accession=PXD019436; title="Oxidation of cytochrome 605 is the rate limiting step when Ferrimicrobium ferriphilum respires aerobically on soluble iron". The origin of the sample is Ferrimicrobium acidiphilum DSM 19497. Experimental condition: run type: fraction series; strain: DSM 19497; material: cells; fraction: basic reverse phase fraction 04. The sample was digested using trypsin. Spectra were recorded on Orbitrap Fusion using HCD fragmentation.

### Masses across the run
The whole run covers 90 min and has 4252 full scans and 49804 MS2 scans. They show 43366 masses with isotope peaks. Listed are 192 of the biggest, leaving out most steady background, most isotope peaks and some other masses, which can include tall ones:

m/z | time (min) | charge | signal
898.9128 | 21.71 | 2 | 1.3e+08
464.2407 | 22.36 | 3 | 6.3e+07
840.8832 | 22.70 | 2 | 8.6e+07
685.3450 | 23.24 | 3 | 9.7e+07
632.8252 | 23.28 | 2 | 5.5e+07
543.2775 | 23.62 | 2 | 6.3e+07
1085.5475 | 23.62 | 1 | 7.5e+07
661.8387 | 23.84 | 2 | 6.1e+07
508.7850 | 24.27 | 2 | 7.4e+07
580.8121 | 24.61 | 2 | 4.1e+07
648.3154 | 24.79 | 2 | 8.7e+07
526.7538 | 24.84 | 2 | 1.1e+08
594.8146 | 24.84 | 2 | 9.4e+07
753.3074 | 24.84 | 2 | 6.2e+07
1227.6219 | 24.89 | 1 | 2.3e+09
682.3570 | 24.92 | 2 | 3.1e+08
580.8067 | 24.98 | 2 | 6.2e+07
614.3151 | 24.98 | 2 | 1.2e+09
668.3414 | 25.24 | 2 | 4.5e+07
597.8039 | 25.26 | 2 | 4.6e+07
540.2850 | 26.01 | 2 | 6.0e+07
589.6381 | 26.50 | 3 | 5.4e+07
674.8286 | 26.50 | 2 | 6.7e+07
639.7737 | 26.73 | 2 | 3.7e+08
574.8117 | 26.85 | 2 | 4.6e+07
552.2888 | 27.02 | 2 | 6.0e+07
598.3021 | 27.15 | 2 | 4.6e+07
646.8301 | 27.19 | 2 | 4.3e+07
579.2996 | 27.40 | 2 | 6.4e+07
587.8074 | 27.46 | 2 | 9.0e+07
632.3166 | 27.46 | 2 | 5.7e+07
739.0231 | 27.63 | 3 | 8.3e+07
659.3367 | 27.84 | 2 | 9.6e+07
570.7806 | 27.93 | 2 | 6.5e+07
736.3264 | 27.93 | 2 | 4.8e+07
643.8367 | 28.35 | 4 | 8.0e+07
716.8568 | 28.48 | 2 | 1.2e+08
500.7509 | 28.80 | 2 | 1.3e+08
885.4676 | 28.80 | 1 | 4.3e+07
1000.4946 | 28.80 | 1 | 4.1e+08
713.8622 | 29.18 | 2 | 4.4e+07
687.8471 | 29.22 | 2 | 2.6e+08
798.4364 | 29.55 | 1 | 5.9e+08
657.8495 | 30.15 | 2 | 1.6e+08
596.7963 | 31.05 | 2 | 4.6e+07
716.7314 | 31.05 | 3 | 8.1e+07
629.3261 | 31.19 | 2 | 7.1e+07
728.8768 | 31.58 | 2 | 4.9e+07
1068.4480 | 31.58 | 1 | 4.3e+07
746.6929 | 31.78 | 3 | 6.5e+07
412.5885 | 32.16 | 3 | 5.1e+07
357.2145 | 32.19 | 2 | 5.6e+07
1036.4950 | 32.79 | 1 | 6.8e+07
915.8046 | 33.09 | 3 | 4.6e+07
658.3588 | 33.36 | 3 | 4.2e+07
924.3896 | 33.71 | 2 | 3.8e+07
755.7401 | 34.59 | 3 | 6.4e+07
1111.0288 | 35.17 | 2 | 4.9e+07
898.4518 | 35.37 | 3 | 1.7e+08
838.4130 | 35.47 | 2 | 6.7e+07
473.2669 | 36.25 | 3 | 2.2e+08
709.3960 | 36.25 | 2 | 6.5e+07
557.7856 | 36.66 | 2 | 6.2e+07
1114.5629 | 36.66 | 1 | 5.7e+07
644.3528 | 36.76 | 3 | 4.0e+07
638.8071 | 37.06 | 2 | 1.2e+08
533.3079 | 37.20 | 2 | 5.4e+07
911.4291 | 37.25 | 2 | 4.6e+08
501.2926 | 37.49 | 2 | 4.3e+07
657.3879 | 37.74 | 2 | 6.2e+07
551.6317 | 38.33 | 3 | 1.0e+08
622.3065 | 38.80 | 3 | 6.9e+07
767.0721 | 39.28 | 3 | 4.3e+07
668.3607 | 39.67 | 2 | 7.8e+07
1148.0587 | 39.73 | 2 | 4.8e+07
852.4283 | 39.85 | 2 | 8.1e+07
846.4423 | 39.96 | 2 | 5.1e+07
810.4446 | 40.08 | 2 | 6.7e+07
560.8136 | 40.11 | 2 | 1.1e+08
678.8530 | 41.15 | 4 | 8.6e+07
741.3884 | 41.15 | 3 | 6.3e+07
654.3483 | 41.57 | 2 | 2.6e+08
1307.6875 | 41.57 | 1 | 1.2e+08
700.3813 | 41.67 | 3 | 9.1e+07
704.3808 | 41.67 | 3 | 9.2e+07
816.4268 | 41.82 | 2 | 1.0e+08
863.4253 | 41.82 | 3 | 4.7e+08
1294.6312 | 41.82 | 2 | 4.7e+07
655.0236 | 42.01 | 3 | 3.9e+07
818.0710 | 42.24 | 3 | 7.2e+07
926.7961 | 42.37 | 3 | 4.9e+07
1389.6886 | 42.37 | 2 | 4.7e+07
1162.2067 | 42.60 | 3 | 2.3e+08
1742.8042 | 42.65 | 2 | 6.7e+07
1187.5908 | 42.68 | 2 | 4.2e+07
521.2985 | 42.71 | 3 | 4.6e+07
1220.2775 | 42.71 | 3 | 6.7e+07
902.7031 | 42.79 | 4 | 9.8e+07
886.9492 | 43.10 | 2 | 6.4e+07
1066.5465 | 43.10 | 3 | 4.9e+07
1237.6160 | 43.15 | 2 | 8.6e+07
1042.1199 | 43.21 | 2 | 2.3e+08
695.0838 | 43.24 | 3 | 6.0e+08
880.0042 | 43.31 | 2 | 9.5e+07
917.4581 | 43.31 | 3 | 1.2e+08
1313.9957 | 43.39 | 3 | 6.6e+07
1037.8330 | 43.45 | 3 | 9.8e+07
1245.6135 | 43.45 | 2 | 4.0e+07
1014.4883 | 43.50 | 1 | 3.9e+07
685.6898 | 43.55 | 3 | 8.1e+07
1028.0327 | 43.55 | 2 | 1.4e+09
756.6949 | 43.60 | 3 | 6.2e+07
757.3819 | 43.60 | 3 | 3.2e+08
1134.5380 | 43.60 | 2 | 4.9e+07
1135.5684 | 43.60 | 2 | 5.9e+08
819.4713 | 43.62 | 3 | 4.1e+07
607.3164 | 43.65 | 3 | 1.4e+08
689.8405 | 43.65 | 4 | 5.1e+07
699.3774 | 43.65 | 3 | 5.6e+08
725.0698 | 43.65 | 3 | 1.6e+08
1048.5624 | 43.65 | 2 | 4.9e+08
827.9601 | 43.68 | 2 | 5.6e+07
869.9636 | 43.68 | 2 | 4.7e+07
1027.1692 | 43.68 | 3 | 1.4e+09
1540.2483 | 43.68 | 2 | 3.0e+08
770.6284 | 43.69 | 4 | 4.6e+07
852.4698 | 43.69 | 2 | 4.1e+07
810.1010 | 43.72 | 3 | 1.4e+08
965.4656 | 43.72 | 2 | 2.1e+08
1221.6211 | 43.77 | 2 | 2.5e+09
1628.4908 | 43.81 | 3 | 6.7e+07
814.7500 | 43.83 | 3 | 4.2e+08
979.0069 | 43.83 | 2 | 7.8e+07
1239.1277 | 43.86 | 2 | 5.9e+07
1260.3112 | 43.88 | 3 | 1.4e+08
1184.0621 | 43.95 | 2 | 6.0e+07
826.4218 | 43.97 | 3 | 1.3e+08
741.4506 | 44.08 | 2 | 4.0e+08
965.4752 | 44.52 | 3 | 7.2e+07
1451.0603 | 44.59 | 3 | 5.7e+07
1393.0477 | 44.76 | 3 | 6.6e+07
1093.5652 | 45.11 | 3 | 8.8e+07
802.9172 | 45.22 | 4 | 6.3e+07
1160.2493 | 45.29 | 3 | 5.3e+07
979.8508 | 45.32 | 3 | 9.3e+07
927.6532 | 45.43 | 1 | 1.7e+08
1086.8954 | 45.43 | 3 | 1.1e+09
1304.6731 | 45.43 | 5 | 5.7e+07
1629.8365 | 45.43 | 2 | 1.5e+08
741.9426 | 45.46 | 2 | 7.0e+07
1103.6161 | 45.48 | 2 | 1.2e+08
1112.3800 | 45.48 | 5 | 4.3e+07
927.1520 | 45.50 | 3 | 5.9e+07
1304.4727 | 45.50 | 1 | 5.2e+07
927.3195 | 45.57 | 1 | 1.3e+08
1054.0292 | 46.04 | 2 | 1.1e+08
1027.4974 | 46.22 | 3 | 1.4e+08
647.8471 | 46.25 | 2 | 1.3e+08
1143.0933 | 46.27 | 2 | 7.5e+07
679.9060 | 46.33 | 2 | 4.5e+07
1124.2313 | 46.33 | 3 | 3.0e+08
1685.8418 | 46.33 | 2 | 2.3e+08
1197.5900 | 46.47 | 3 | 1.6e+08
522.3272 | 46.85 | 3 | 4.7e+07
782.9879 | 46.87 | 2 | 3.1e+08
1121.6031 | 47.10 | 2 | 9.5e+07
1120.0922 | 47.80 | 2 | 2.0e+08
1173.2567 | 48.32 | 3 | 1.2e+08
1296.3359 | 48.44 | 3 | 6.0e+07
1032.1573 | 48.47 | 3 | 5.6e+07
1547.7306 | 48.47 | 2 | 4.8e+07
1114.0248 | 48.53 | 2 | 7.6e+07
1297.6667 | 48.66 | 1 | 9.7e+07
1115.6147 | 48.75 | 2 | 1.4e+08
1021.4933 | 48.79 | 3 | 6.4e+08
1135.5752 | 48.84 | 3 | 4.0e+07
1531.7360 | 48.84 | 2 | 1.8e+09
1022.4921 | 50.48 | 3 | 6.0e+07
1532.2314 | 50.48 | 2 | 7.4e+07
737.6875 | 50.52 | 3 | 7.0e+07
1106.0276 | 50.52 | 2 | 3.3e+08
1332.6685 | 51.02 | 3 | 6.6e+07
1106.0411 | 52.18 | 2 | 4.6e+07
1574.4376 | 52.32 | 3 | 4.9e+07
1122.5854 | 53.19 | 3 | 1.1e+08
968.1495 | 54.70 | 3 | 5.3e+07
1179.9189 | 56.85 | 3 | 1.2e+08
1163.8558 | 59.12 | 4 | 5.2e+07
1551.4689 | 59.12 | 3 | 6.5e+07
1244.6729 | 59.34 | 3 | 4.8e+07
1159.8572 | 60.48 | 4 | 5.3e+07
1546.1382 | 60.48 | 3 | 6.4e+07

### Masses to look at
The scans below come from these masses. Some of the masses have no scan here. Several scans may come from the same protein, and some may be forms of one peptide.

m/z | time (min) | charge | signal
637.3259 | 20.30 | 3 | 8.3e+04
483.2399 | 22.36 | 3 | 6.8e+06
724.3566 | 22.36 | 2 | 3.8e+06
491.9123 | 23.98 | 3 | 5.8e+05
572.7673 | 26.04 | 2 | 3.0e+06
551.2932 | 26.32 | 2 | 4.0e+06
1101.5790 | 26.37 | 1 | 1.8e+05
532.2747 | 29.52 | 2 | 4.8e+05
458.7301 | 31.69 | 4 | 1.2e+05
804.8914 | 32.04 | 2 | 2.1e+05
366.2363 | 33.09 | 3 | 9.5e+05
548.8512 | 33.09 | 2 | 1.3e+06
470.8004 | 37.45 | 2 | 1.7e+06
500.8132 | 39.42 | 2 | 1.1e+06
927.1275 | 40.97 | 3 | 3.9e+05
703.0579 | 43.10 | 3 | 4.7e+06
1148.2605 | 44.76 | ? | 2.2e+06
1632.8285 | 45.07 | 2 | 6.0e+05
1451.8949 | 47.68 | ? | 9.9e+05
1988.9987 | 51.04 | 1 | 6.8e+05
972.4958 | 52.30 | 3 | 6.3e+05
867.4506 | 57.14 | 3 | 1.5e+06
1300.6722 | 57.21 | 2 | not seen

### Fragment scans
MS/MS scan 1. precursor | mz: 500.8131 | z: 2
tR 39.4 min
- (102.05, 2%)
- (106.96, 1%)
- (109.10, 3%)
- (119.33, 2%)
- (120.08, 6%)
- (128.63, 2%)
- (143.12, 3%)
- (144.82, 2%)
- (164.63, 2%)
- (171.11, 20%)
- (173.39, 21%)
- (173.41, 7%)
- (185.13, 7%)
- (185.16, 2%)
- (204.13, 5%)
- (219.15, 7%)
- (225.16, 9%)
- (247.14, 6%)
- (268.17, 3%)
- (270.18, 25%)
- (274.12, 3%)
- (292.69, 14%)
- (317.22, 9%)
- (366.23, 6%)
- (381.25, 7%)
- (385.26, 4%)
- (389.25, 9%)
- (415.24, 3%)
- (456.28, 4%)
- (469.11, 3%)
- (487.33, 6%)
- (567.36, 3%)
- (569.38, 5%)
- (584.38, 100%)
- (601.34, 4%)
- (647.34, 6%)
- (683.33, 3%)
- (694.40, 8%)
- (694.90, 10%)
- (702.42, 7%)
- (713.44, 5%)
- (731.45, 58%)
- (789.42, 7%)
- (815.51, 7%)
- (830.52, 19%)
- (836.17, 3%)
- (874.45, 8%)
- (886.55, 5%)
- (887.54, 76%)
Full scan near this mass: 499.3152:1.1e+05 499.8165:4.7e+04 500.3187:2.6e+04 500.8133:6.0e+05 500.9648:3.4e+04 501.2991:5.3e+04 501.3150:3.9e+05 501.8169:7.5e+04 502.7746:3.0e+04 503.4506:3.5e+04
Labelled peaks: y2 at 204.13, y3 at 317.22, y5 at 487.33, y6 at 584.38, y6^2 at 292.69, y7 at 731.45, y7^2 at 366.23, y8 at 830.52, y9 at 887.54, b2 at 171.11, b3 at 270.18, a2 at 143.12, internal VF-CO at 219.15, internal VF at 247.14, internal PGI at 268.17, internal PGIL at 381.25, F immonium at 120.08
Best match: IGVFPGILGK
Probability correct: 0.99
Protein: Putrescine importer PuuP (puuP2, A0A0D8FT12)

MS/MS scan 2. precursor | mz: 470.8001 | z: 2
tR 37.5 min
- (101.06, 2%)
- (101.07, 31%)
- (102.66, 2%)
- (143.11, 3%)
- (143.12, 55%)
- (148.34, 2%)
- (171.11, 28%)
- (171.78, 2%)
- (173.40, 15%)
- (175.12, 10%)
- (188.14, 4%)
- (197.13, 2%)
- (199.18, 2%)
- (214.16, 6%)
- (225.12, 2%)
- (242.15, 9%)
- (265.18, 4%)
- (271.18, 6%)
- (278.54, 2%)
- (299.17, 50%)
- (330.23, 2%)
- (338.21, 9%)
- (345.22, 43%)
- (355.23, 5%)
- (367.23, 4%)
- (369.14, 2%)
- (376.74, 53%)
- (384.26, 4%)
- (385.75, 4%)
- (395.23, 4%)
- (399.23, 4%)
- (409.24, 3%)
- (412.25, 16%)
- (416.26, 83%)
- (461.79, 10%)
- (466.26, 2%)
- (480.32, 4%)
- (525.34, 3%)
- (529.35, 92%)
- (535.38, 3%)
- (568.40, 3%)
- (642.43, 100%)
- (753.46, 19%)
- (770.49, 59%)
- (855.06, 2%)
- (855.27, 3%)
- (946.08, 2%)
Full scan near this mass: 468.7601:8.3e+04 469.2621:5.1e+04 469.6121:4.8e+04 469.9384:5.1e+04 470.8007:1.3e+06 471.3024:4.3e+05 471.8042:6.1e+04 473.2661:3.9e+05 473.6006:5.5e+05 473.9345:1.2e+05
Labelled peaks: y1 at 175.12, y3 at 345.22, y4 at 416.26, y5 at 529.35, y5^2 at 265.18, y6 at 642.43, y7 at 770.49, y7^2 at 385.75, b2 at 171.11, b3 at 299.17, b4 at 412.25, b5 at 525.34, y4-NH3 at 399.23, y7-NH3 at 753.46, b4-NH3 at 395.23, a2 at 143.12, a3 at 271.18, a4 at 384.26, precursor-H2O^2 at 461.79, internal LQ-CO at 214.16, internal LQ at 242.15, internal LQL at 355.23, Q immonium at 101.07
Best match: GLQLLAGLR
Probability correct: 0.99
Protein: Transcriptional regulator YqjI (yqjI, A0A0D8FT50)

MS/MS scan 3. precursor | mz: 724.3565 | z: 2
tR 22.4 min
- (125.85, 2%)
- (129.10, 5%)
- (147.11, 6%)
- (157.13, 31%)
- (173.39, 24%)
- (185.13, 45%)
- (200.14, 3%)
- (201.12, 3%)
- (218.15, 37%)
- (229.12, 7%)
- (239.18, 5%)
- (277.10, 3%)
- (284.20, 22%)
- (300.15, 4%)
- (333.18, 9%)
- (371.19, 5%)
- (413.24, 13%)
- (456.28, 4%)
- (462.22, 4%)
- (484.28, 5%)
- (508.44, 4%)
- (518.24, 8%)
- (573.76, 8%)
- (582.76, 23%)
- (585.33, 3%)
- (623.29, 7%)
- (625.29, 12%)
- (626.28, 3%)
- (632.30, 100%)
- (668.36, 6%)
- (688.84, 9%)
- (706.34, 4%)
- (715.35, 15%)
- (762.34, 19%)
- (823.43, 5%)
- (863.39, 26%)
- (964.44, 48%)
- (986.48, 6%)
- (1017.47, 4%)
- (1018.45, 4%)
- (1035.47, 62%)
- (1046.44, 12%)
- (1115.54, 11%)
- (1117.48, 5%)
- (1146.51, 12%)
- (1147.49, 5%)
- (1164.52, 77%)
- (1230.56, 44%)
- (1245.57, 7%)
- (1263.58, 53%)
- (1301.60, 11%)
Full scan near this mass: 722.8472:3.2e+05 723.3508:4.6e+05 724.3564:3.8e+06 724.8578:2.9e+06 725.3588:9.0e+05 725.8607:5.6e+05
Labelled peaks: y1 at 147.11, y2 at 218.15, y3 at 333.18, y4 at 462.22, y5 at 625.29, y6 at 762.34, y7 at 863.39, y8 at 964.44, y9 at 1035.47, y9^2 at 518.24, y10 at 1164.52, y10^2 at 582.76, y11 at 1263.58, y11^2 at 632.30, y12^2 at 688.84, b2 at 185.13, b3 at 284.20, b4 at 413.24, b5 at 484.28, b8 at 823.43, b10 at 1115.54, b11 at 1230.56, b12 at 1301.60, y1-H2O at 129.10, y2-H2O at 200.14, y2-NH3 at 201.12, y9-H2O at 1017.47, y9-NH3 at 1018.45, y10-H2O at 1146.51, y10-NH3 at 1147.49, y10-H2O^2 at 573.76, y11-H2O at 1245.57, y11-H2O^2 at 623.29, b7-H2O at 668.36, a2 at 157.13, a5 at 456.28, precursor-H2O^2 at 715.35, internal VE at 229.12, internal VEA at 300.15
Best match: AIVEATTHYQ[Deamidated]DAK
Probability correct: 0.99
Protein: Pyridoxal 5'-phosphate synthase subunit PdxS (pdxS, A0A0D8FYU8)

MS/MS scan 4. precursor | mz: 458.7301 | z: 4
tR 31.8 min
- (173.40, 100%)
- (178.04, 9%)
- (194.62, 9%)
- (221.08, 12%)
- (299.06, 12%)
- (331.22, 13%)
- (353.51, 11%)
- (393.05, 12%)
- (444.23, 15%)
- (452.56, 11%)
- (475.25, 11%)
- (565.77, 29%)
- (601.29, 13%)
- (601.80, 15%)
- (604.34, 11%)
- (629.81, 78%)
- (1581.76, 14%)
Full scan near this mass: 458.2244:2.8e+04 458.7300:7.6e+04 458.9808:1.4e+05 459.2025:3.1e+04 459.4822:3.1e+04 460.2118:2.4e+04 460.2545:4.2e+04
Labelled peaks: y2 at 331.22, y6^2 at 444.23, y9^2 at 565.77, y10^2 at 601.29, y11^2 at 629.81, b4 at 475.25, y10^2 13C at 601.80
Best match: HHTVVGAGADFFFDRR
Probability correct: 0.90
Protein: 1-acyl-sn-glycerol-3-phosphate acyltransferase (plsC1, A0A0D8FU43)

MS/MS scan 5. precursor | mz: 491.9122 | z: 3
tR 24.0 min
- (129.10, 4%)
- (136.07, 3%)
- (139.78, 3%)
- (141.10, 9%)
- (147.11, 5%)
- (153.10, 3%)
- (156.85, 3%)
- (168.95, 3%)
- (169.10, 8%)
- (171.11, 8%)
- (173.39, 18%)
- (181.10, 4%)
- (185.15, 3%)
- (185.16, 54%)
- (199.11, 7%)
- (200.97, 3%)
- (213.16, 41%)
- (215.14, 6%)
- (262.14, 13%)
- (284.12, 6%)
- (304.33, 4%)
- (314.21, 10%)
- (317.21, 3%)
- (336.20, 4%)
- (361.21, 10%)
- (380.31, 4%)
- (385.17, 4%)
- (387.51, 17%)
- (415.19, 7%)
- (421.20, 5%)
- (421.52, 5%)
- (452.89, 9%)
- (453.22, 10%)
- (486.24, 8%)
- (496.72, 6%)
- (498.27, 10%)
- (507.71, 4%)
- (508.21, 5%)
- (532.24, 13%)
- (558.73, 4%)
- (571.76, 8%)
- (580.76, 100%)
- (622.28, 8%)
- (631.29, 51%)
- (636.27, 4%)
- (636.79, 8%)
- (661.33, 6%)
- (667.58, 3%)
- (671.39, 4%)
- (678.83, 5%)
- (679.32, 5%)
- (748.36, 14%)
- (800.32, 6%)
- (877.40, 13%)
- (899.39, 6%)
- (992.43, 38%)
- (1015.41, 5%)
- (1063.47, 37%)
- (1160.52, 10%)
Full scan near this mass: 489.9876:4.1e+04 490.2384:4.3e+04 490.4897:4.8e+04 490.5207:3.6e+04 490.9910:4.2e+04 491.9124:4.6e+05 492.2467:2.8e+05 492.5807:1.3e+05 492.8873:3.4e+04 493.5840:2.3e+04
Labelled peaks: y1 at 147.11, y2 at 262.14, y3 at 361.21, y4 at 498.27, y5 at 661.33, y6 at 748.36, y7 at 877.40, y8 at 992.43, y8^2 at 496.72, y9 at 1063.47, y9^2 at 532.24, y10 at 1160.52, y10^2 at 580.76, y10^3 at 387.51, y11^2 at 631.29, y11^3 at 421.20, b2 at 213.16, b3 at 314.21, y1-H2O at 129.10, y10-H2O^2 at 571.76, y11-H2O^2 at 622.28, y12-H2O^2 at 678.83, y12-NH3^2 at 679.32, a2 at 185.16, internal PA-CO at 141.10, internal PA at 169.10, internal TP-CO at 171.11, internal TP-H2O at 181.10, internal TP at 199.11, internal LT at 215.14, internal PAD at 284.12, internal TPAD at 385.17, Y immonium at 136.07
Best match: VLTPADESYHVDK
Probability correct: 0.99
Protein: Pyridoxal 5'-phosphate synthase subunit PdxS (pdxS, A0A0D8FYU8)

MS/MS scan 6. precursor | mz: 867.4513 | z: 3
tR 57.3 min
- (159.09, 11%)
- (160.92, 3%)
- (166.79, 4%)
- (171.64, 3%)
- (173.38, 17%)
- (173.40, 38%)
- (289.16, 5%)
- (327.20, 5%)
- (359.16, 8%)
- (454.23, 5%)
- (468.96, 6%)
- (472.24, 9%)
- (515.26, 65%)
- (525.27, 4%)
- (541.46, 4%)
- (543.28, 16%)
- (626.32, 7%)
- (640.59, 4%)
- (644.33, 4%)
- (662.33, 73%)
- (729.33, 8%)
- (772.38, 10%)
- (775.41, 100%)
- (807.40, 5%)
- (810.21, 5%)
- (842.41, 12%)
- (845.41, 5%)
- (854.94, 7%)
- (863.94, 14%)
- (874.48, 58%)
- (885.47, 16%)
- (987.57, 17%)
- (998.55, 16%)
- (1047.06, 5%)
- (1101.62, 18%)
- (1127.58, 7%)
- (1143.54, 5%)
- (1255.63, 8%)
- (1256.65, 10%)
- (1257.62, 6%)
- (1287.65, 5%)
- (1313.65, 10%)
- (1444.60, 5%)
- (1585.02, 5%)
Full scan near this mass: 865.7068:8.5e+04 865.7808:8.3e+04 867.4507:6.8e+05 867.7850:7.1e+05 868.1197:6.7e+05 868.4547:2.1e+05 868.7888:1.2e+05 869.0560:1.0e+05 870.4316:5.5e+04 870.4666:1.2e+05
Labelled peaks: y3 at 289.16, y5 at 515.26, y6 at 662.33, y7 at 775.41, y8 at 874.48, y9 at 987.57, y10 at 1101.62, b4 at 359.16, b5 at 472.24, b6 at 543.28, b7 at 644.33, b8 at 772.38, b9 at 885.47, b10 at 998.55, b11 at 1127.58, b12 at 1256.65, b13 at 1313.65, b5-H2O at 454.23, b6-H2O at 525.27, b7-H2O at 626.32, W immonium at 159.09
Best match: ASAELATQLLEEGWNLVLFPEGGR
Probability correct: 0.99
Protein: 1-acyl-sn-glycerol-3-phosphate acyltransferase (plsC1, A0A0D8FU43)

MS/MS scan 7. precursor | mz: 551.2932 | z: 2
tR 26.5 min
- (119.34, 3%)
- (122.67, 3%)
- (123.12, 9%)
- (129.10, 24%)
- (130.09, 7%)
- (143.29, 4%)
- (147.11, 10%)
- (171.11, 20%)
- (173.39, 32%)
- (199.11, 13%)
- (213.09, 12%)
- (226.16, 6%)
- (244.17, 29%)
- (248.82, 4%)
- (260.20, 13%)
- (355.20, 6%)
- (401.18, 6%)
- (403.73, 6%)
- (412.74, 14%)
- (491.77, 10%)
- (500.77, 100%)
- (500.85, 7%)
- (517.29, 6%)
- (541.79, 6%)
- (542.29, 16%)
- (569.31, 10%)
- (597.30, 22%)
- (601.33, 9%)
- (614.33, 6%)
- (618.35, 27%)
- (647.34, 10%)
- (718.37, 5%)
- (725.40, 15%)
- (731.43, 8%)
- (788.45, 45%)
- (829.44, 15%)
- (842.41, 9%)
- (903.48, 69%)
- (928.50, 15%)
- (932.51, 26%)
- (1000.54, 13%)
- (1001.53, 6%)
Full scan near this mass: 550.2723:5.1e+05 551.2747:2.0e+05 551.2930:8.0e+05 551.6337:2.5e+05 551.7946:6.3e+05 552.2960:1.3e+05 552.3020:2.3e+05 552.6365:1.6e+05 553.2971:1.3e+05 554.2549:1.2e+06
Labelled peaks: y1 at 147.11, y2 at 260.20, y4 at 517.29, y5 at 618.35, y6 at 731.43, y7 at 788.45, y8 at 903.48, y9 at 1000.54, y9^2 at 500.77, b2 at 199.11, y1-H2O at 129.10, y1-NH3 at 130.09, y5-NH3 at 601.33, y9-H2O^2 at 491.77, a2 at 171.11, precursor-H2O^2 at 542.29, internal PD at 213.09
Best match: TPDGLTQELK
Probability correct: 0.99
Protein: 1-acyl-sn-glycerol-3-phosphate acyltransferase (plsC1, A0A0D8FU43)

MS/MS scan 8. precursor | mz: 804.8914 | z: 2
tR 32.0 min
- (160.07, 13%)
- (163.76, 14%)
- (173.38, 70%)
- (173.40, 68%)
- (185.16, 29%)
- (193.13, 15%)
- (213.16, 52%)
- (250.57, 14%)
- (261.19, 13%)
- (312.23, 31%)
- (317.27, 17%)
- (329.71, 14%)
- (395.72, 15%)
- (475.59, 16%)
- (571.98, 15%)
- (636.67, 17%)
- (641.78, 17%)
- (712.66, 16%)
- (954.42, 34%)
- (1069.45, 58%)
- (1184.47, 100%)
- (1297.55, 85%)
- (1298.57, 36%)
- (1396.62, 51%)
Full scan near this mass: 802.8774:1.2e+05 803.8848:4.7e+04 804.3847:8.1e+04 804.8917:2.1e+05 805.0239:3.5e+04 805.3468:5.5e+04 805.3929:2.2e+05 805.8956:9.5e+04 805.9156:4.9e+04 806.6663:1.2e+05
Labelled peaks: y8 at 954.42, y9 at 1069.45, y10 at 1184.47, y11 at 1297.55, y12 at 1396.62, b2 at 213.16, b3 at 312.23, a2 at 185.16
Best match: IVVIDN[Deamidated]GVEESYDR
Probability correct: 0.90
Protein: N-acetylglucosaminyl-diphospho-decaprenol L-rhamnosyltransferase (wbbL2, A0A0D8FXV2)

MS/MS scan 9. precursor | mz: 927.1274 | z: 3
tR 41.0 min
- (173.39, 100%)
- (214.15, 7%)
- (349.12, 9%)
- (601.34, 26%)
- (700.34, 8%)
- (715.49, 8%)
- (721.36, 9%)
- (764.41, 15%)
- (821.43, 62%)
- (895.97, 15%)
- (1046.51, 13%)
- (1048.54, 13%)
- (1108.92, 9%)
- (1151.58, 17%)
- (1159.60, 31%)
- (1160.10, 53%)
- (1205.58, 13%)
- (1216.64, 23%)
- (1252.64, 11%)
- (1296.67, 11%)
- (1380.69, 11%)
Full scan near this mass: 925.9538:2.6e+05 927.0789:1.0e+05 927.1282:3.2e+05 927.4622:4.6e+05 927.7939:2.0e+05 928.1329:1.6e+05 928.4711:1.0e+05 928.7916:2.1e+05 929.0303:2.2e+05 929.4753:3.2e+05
Labelled peaks: y6 at 601.34, y7 at 764.41, y8 at 821.43, y10 at 1048.54, y13^2 at 700.34, y22^2 at 1159.60, b3 at 349.12, b13 at 1380.69, y22^2 13C at 1160.10
Best match: TSC[Carbamidomethyl]IGDVVVHQLAFGM[Oxidation]NLGYGAAINR
Probability correct: 0.90
Protein: N-acetylglucosaminyl-diphospho-decaprenol L-rhamnosyltransferase (wbbL2, A0A0D8FXV2)

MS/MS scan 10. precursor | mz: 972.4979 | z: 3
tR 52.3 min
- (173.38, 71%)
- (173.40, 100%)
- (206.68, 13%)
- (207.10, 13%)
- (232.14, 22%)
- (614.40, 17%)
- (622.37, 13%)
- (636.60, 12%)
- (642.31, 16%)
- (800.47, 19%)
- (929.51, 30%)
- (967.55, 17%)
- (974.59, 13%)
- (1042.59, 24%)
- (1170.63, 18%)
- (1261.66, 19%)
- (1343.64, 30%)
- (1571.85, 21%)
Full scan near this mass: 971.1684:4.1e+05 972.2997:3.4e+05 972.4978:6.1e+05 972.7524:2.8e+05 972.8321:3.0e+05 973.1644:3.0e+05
Labelled peaks: y2 at 232.14, y6 at 614.40, y8 at 800.47, y9 at 929.51, y10 at 1042.59, y15 at 1571.85, b6 at 642.31, b13 at 1343.64
Best match: NGGVWQPSPGSIYPTLSMLEDAGLIVGR selected as M+1
Probability correct: 0.90
Protein: Transcriptional regulator YqjI (yqjI, A0A0D8FT50)

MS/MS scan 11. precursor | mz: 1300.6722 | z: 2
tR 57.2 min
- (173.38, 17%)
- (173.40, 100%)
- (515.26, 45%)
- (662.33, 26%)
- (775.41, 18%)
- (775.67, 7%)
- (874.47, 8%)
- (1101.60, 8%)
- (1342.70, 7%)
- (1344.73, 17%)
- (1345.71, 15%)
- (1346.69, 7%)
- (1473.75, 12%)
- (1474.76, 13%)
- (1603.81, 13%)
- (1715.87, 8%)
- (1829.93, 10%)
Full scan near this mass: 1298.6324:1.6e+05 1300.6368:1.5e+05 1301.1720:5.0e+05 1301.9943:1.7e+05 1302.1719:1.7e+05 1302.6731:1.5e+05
Same neutral mass as scan 6, at another charge and at about the same time. Shared peaks include that scan's y5, y6, y7, y8 and y10.
Labelled peaks: y5 at 515.26, y6 at 662.33, y7 at 775.41, y8 at 874.47, y10 at 1101.60, y12 at 1344.73, y13 at 1473.75, y15 at 1715.87, y13 13C at 1474.76
Best match: ASAELATQLLEEGWNLVLFPEGGR
Probability correct: 0.90
Protein: 1-acyl-sn-glycerol-3-phosphate acyltransferase (plsC1, A0A0D8FU43)

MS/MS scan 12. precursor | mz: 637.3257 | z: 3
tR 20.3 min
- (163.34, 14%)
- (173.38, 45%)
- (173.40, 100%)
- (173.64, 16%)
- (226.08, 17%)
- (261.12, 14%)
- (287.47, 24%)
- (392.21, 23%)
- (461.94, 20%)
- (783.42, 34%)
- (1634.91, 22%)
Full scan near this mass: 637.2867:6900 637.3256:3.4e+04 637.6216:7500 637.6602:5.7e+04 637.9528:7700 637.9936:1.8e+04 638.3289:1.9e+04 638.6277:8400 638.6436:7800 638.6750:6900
Labelled peaks: y7 at 783.42, y7^2 at 392.21
Best match: PKPTVSEVSDSPSQQPAR
Probability correct: 0.60
Protein: Anthranilate phosphoribosyltransferase (trpD, A0A0D8FU01), if the peptide is right

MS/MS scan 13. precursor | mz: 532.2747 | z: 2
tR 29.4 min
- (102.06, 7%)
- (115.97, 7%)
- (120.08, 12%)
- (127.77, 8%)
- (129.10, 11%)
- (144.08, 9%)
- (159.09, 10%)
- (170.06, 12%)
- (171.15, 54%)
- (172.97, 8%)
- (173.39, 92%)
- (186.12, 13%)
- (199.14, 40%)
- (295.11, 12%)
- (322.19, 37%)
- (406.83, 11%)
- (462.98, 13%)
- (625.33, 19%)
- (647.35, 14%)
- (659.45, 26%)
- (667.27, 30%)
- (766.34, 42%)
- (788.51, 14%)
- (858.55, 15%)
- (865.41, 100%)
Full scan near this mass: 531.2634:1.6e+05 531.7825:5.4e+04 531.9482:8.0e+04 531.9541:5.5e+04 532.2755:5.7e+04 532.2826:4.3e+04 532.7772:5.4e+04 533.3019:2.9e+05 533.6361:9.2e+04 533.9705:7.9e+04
Labelled peaks: y2 at 322.19, y5 at 667.27, y6 at 766.34, y7 at 865.41, b2 at 199.14, a2 at 171.15, F immonium at 120.08
Best match: VVVVDDDFR
Probability correct: 0.99
Protein: Transcriptional regulatory protein (citT, A0A0D8FS14)

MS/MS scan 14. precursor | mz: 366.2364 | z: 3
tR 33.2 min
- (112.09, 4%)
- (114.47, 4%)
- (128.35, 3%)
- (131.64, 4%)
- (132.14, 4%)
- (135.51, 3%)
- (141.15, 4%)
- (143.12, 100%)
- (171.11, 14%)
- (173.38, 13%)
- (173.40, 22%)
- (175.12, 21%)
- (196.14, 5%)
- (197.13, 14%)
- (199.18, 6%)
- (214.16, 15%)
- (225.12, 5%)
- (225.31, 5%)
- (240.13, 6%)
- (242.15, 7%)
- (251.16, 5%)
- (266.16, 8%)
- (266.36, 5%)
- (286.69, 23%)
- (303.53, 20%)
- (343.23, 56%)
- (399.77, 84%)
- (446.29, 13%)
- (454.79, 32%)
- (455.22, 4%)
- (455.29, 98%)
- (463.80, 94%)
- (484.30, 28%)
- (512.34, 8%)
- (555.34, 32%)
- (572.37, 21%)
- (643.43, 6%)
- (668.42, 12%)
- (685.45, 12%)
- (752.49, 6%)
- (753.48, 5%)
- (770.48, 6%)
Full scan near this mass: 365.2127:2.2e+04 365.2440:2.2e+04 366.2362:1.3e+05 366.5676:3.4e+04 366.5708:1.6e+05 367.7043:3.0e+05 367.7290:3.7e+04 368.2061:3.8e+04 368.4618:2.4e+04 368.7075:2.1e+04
Against scan 2, the neutral mass is about 156.10 Da heavier. Recurring here: that scan's b2 and y1. Moved by the same mass, divided by the ion's charge: scan 2's y4 to 572.37 (y5 here), y5 to 685.45 (y6 here), y5^2 to 343.23 (y6^2 here), y7^2 to 463.80 (y8^2 here).
Labelled peaks: y1 at 175.12, y4^2 at 251.16, y5 at 572.37, y5^2 at 286.69, y6 at 685.45, y6^2 at 343.23, y7^2 at 399.77, y8^2 at 463.80, b2 at 171.11, y4-NH3 at 484.30, y5-NH3 at 555.34, y6-NH3 at 668.42, y8-NH3^2 at 455.29, a2 at 143.12, internal LQ-CO at 214.16, internal LQ at 242.15, R-NH3 immonium at 112.09
Best match: GLQLLAGLRR
Probability correct: 0.99
Protein: Transcriptional regulator YqjI (yqjI, A0A0D8FT50)

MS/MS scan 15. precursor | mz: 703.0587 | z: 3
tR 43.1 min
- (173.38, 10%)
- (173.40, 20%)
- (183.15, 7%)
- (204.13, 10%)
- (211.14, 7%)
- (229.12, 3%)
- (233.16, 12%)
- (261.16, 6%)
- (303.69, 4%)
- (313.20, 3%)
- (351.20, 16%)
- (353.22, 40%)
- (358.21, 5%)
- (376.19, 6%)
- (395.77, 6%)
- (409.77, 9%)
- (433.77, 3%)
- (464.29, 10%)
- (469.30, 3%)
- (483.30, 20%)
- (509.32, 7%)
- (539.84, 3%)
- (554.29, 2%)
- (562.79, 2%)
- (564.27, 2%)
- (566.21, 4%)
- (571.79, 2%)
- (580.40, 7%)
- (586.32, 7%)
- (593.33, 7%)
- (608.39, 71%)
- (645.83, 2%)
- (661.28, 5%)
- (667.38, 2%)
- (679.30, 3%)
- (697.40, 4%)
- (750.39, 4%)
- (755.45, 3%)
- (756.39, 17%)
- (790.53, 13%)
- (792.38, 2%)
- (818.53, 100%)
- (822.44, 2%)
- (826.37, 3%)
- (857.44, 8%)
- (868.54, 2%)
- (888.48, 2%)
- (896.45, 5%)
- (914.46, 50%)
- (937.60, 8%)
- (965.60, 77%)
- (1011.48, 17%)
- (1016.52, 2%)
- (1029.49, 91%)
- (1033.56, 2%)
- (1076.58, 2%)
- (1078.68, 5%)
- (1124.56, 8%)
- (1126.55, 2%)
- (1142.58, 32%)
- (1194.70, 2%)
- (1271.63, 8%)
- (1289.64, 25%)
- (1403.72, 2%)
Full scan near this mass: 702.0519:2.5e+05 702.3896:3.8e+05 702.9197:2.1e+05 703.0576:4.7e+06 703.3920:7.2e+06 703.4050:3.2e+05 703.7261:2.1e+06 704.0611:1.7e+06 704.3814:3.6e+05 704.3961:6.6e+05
Labelled peaks: y2 at 204.13, y3 at 351.20, y4 at 464.29, y5 at 593.33, y6 at 756.39, y7 at 857.44, y8 at 914.46, y9 at 1029.49, y10 at 1142.58, y10^2 at 571.79, y11 at 1289.64, y13^2 at 750.39, b3 at 313.20, b5 at 509.32, b6 at 608.39, b7^2 at 353.22, b8 at 818.53, b8^2 at 409.77, b9 at 965.60, b9^2 at 483.30, b10 at 1078.68, b10^2 at 539.84, b15^2 at 822.44, y8-H2O at 896.45, y9-H2O at 1011.48, y10-H2O at 1124.56, y10-H2O^2 at 562.79, y11-H2O at 1271.63, a6 at 580.40, a8 at 790.53, a9 at 937.60, internal PI-CO at 183.15, internal PI at 211.14, internal ID at 229.12, internal IF-CO at 233.16, internal IF at 261.16, internal PIF at 358.21, internal FID at 376.19, internal PIFID at 586.32
Best match: VGRPVVPIFIDGTYEIFGK
Probability correct: 0.99
Protein: 1-acyl-sn-glycerol-3-phosphate acyltransferase (plsC1, A0A0D8FU43)

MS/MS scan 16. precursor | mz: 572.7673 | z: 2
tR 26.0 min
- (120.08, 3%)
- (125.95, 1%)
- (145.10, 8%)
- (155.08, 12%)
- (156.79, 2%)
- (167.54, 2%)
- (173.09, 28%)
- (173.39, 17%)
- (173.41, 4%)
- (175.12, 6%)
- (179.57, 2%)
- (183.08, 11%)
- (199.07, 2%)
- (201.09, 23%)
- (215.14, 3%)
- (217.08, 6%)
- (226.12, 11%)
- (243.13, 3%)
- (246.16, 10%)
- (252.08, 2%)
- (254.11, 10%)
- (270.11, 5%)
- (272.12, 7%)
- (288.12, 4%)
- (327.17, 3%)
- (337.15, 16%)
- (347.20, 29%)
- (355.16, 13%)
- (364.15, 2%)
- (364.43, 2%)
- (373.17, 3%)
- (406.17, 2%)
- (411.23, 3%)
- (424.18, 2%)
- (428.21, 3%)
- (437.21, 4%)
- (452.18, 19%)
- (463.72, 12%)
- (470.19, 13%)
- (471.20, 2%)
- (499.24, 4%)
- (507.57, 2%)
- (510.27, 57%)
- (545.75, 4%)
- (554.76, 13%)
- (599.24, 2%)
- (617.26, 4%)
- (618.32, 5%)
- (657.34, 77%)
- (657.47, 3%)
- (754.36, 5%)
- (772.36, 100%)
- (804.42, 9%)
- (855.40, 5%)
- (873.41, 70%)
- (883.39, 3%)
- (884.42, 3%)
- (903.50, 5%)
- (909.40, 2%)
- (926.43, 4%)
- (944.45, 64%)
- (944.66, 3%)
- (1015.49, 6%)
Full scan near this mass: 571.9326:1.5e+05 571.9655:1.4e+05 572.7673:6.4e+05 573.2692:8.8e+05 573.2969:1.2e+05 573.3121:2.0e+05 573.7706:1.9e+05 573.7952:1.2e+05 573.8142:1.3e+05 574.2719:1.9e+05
Labelled peaks: y1 at 175.12, y2 at 246.16, y3 at 347.20, y4 at 510.27, y5 at 657.34, y6 at 772.36, y7 at 873.41, y7^2 at 437.21, y8 at 944.45, y9 at 1015.49, b2 at 201.09, b3 at 272.12, b4 at 373.17, y6-H2O at 754.36, y7-H2O at 855.40, y7-H2O^2 at 428.21, y8-H2O at 926.43, y8-H2O^2 at 463.72, y9-H2O^2 at 499.24, b2-H2O at 183.08, b3-H2O at 254.11, b4-H2O at 355.16, b5-H2O at 470.19, b6-H2O at 617.26, a2 at 173.09, internal TD-H2O at 199.07, internal TD at 217.08, internal ATD-H2O at 270.11, internal ATD at 288.12, internal TDF at 364.15, F immonium at 120.08
Best match: EAATDFYTAR
Probability correct: 0.99
Protein: 1-acyl-sn-glycerol-3-phosphate acyltransferase (plsC1, A0A0D8FU43)

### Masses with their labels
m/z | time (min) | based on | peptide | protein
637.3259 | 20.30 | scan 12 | PKPTVSEVSDSPSQQPAR (uncertain) | trpD, if the peptide is right
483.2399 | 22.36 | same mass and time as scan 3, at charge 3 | AIVEATTHYQ[Deamidated]DAK | pdxS
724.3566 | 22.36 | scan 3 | AIVEATTHYQ[Deamidated]DAK | pdxS
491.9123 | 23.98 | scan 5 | VLTPADESYHVDK | pdxS
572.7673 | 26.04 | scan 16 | EAATDFYTAR | plsC1
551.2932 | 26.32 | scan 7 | TPDGLTQELK | plsC1
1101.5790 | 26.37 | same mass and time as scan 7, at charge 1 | TPDGLTQELK | plsC1
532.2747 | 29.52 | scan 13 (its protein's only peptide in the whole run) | VVVVDDDFR | citT (rests on one peptide)
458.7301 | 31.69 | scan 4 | HHTVVGAGADFFFDRR | plsC1
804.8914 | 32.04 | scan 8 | IVVIDN[Deamidated]GVEESYDR | wbbL2
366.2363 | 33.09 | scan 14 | GLQLLAGLRR | yqjI
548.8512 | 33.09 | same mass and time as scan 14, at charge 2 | GLQLLAGLRR | yqjI
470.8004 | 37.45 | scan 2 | GLQLLAGLR | yqjI
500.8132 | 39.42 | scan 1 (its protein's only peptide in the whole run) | IGVFPGILGK | puuP2 (rests on one peptide)
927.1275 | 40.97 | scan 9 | TSC[Carbamidomethyl]IGDVVVHQLAFGM[Oxidation]NLGYGAAINR | wbbL2
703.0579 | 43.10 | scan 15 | VGRPVVPIFIDGTYEIFGK | plsC1
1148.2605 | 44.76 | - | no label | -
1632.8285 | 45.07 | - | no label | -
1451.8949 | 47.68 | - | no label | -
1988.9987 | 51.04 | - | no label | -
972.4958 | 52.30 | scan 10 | NGGVWQPSPGSIYPTLSMLEDAGLIVGR selected as M+1 | yqjI
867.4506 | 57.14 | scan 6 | ASAELATQLLEEGWNLVLFPEGGR | plsC1
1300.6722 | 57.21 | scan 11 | ASAELATQLLEEGWNLVLFPEGGR | plsC1

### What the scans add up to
- Scans 2, 10 and 14: 3 peptides of Transcriptional regulator YqjI (yqjI, A0A0D8FT50). These scans cover residues 79-106 and 168-177 of its 192 residues.
- Scans 3 and 5: 2 peptides of Pyridoxal 5'-phosphate synthase subunit PdxS (pdxS, A0A0D8FYU8). These scans cover residues 108-120 and 253-265 of its 295 residues.
- Scans 4, 6, 7, 11, 15 and 16: 5 peptides of 1-acyl-sn-glycerol-3-phosphate acyltransferase (plsC1, A0A0D8FU43). These scans cover residues 85-100, 123-156, 166-184 and 227-236 of its 278 residues.
- Scans 8 and 9: 2 peptides of N-acetylglucosaminyl-diphospho-decaprenol L-rhamnosyltransferase (wbbL2, A0A0D8FXV2). These scans cover residues 32-71 of its 283 residues.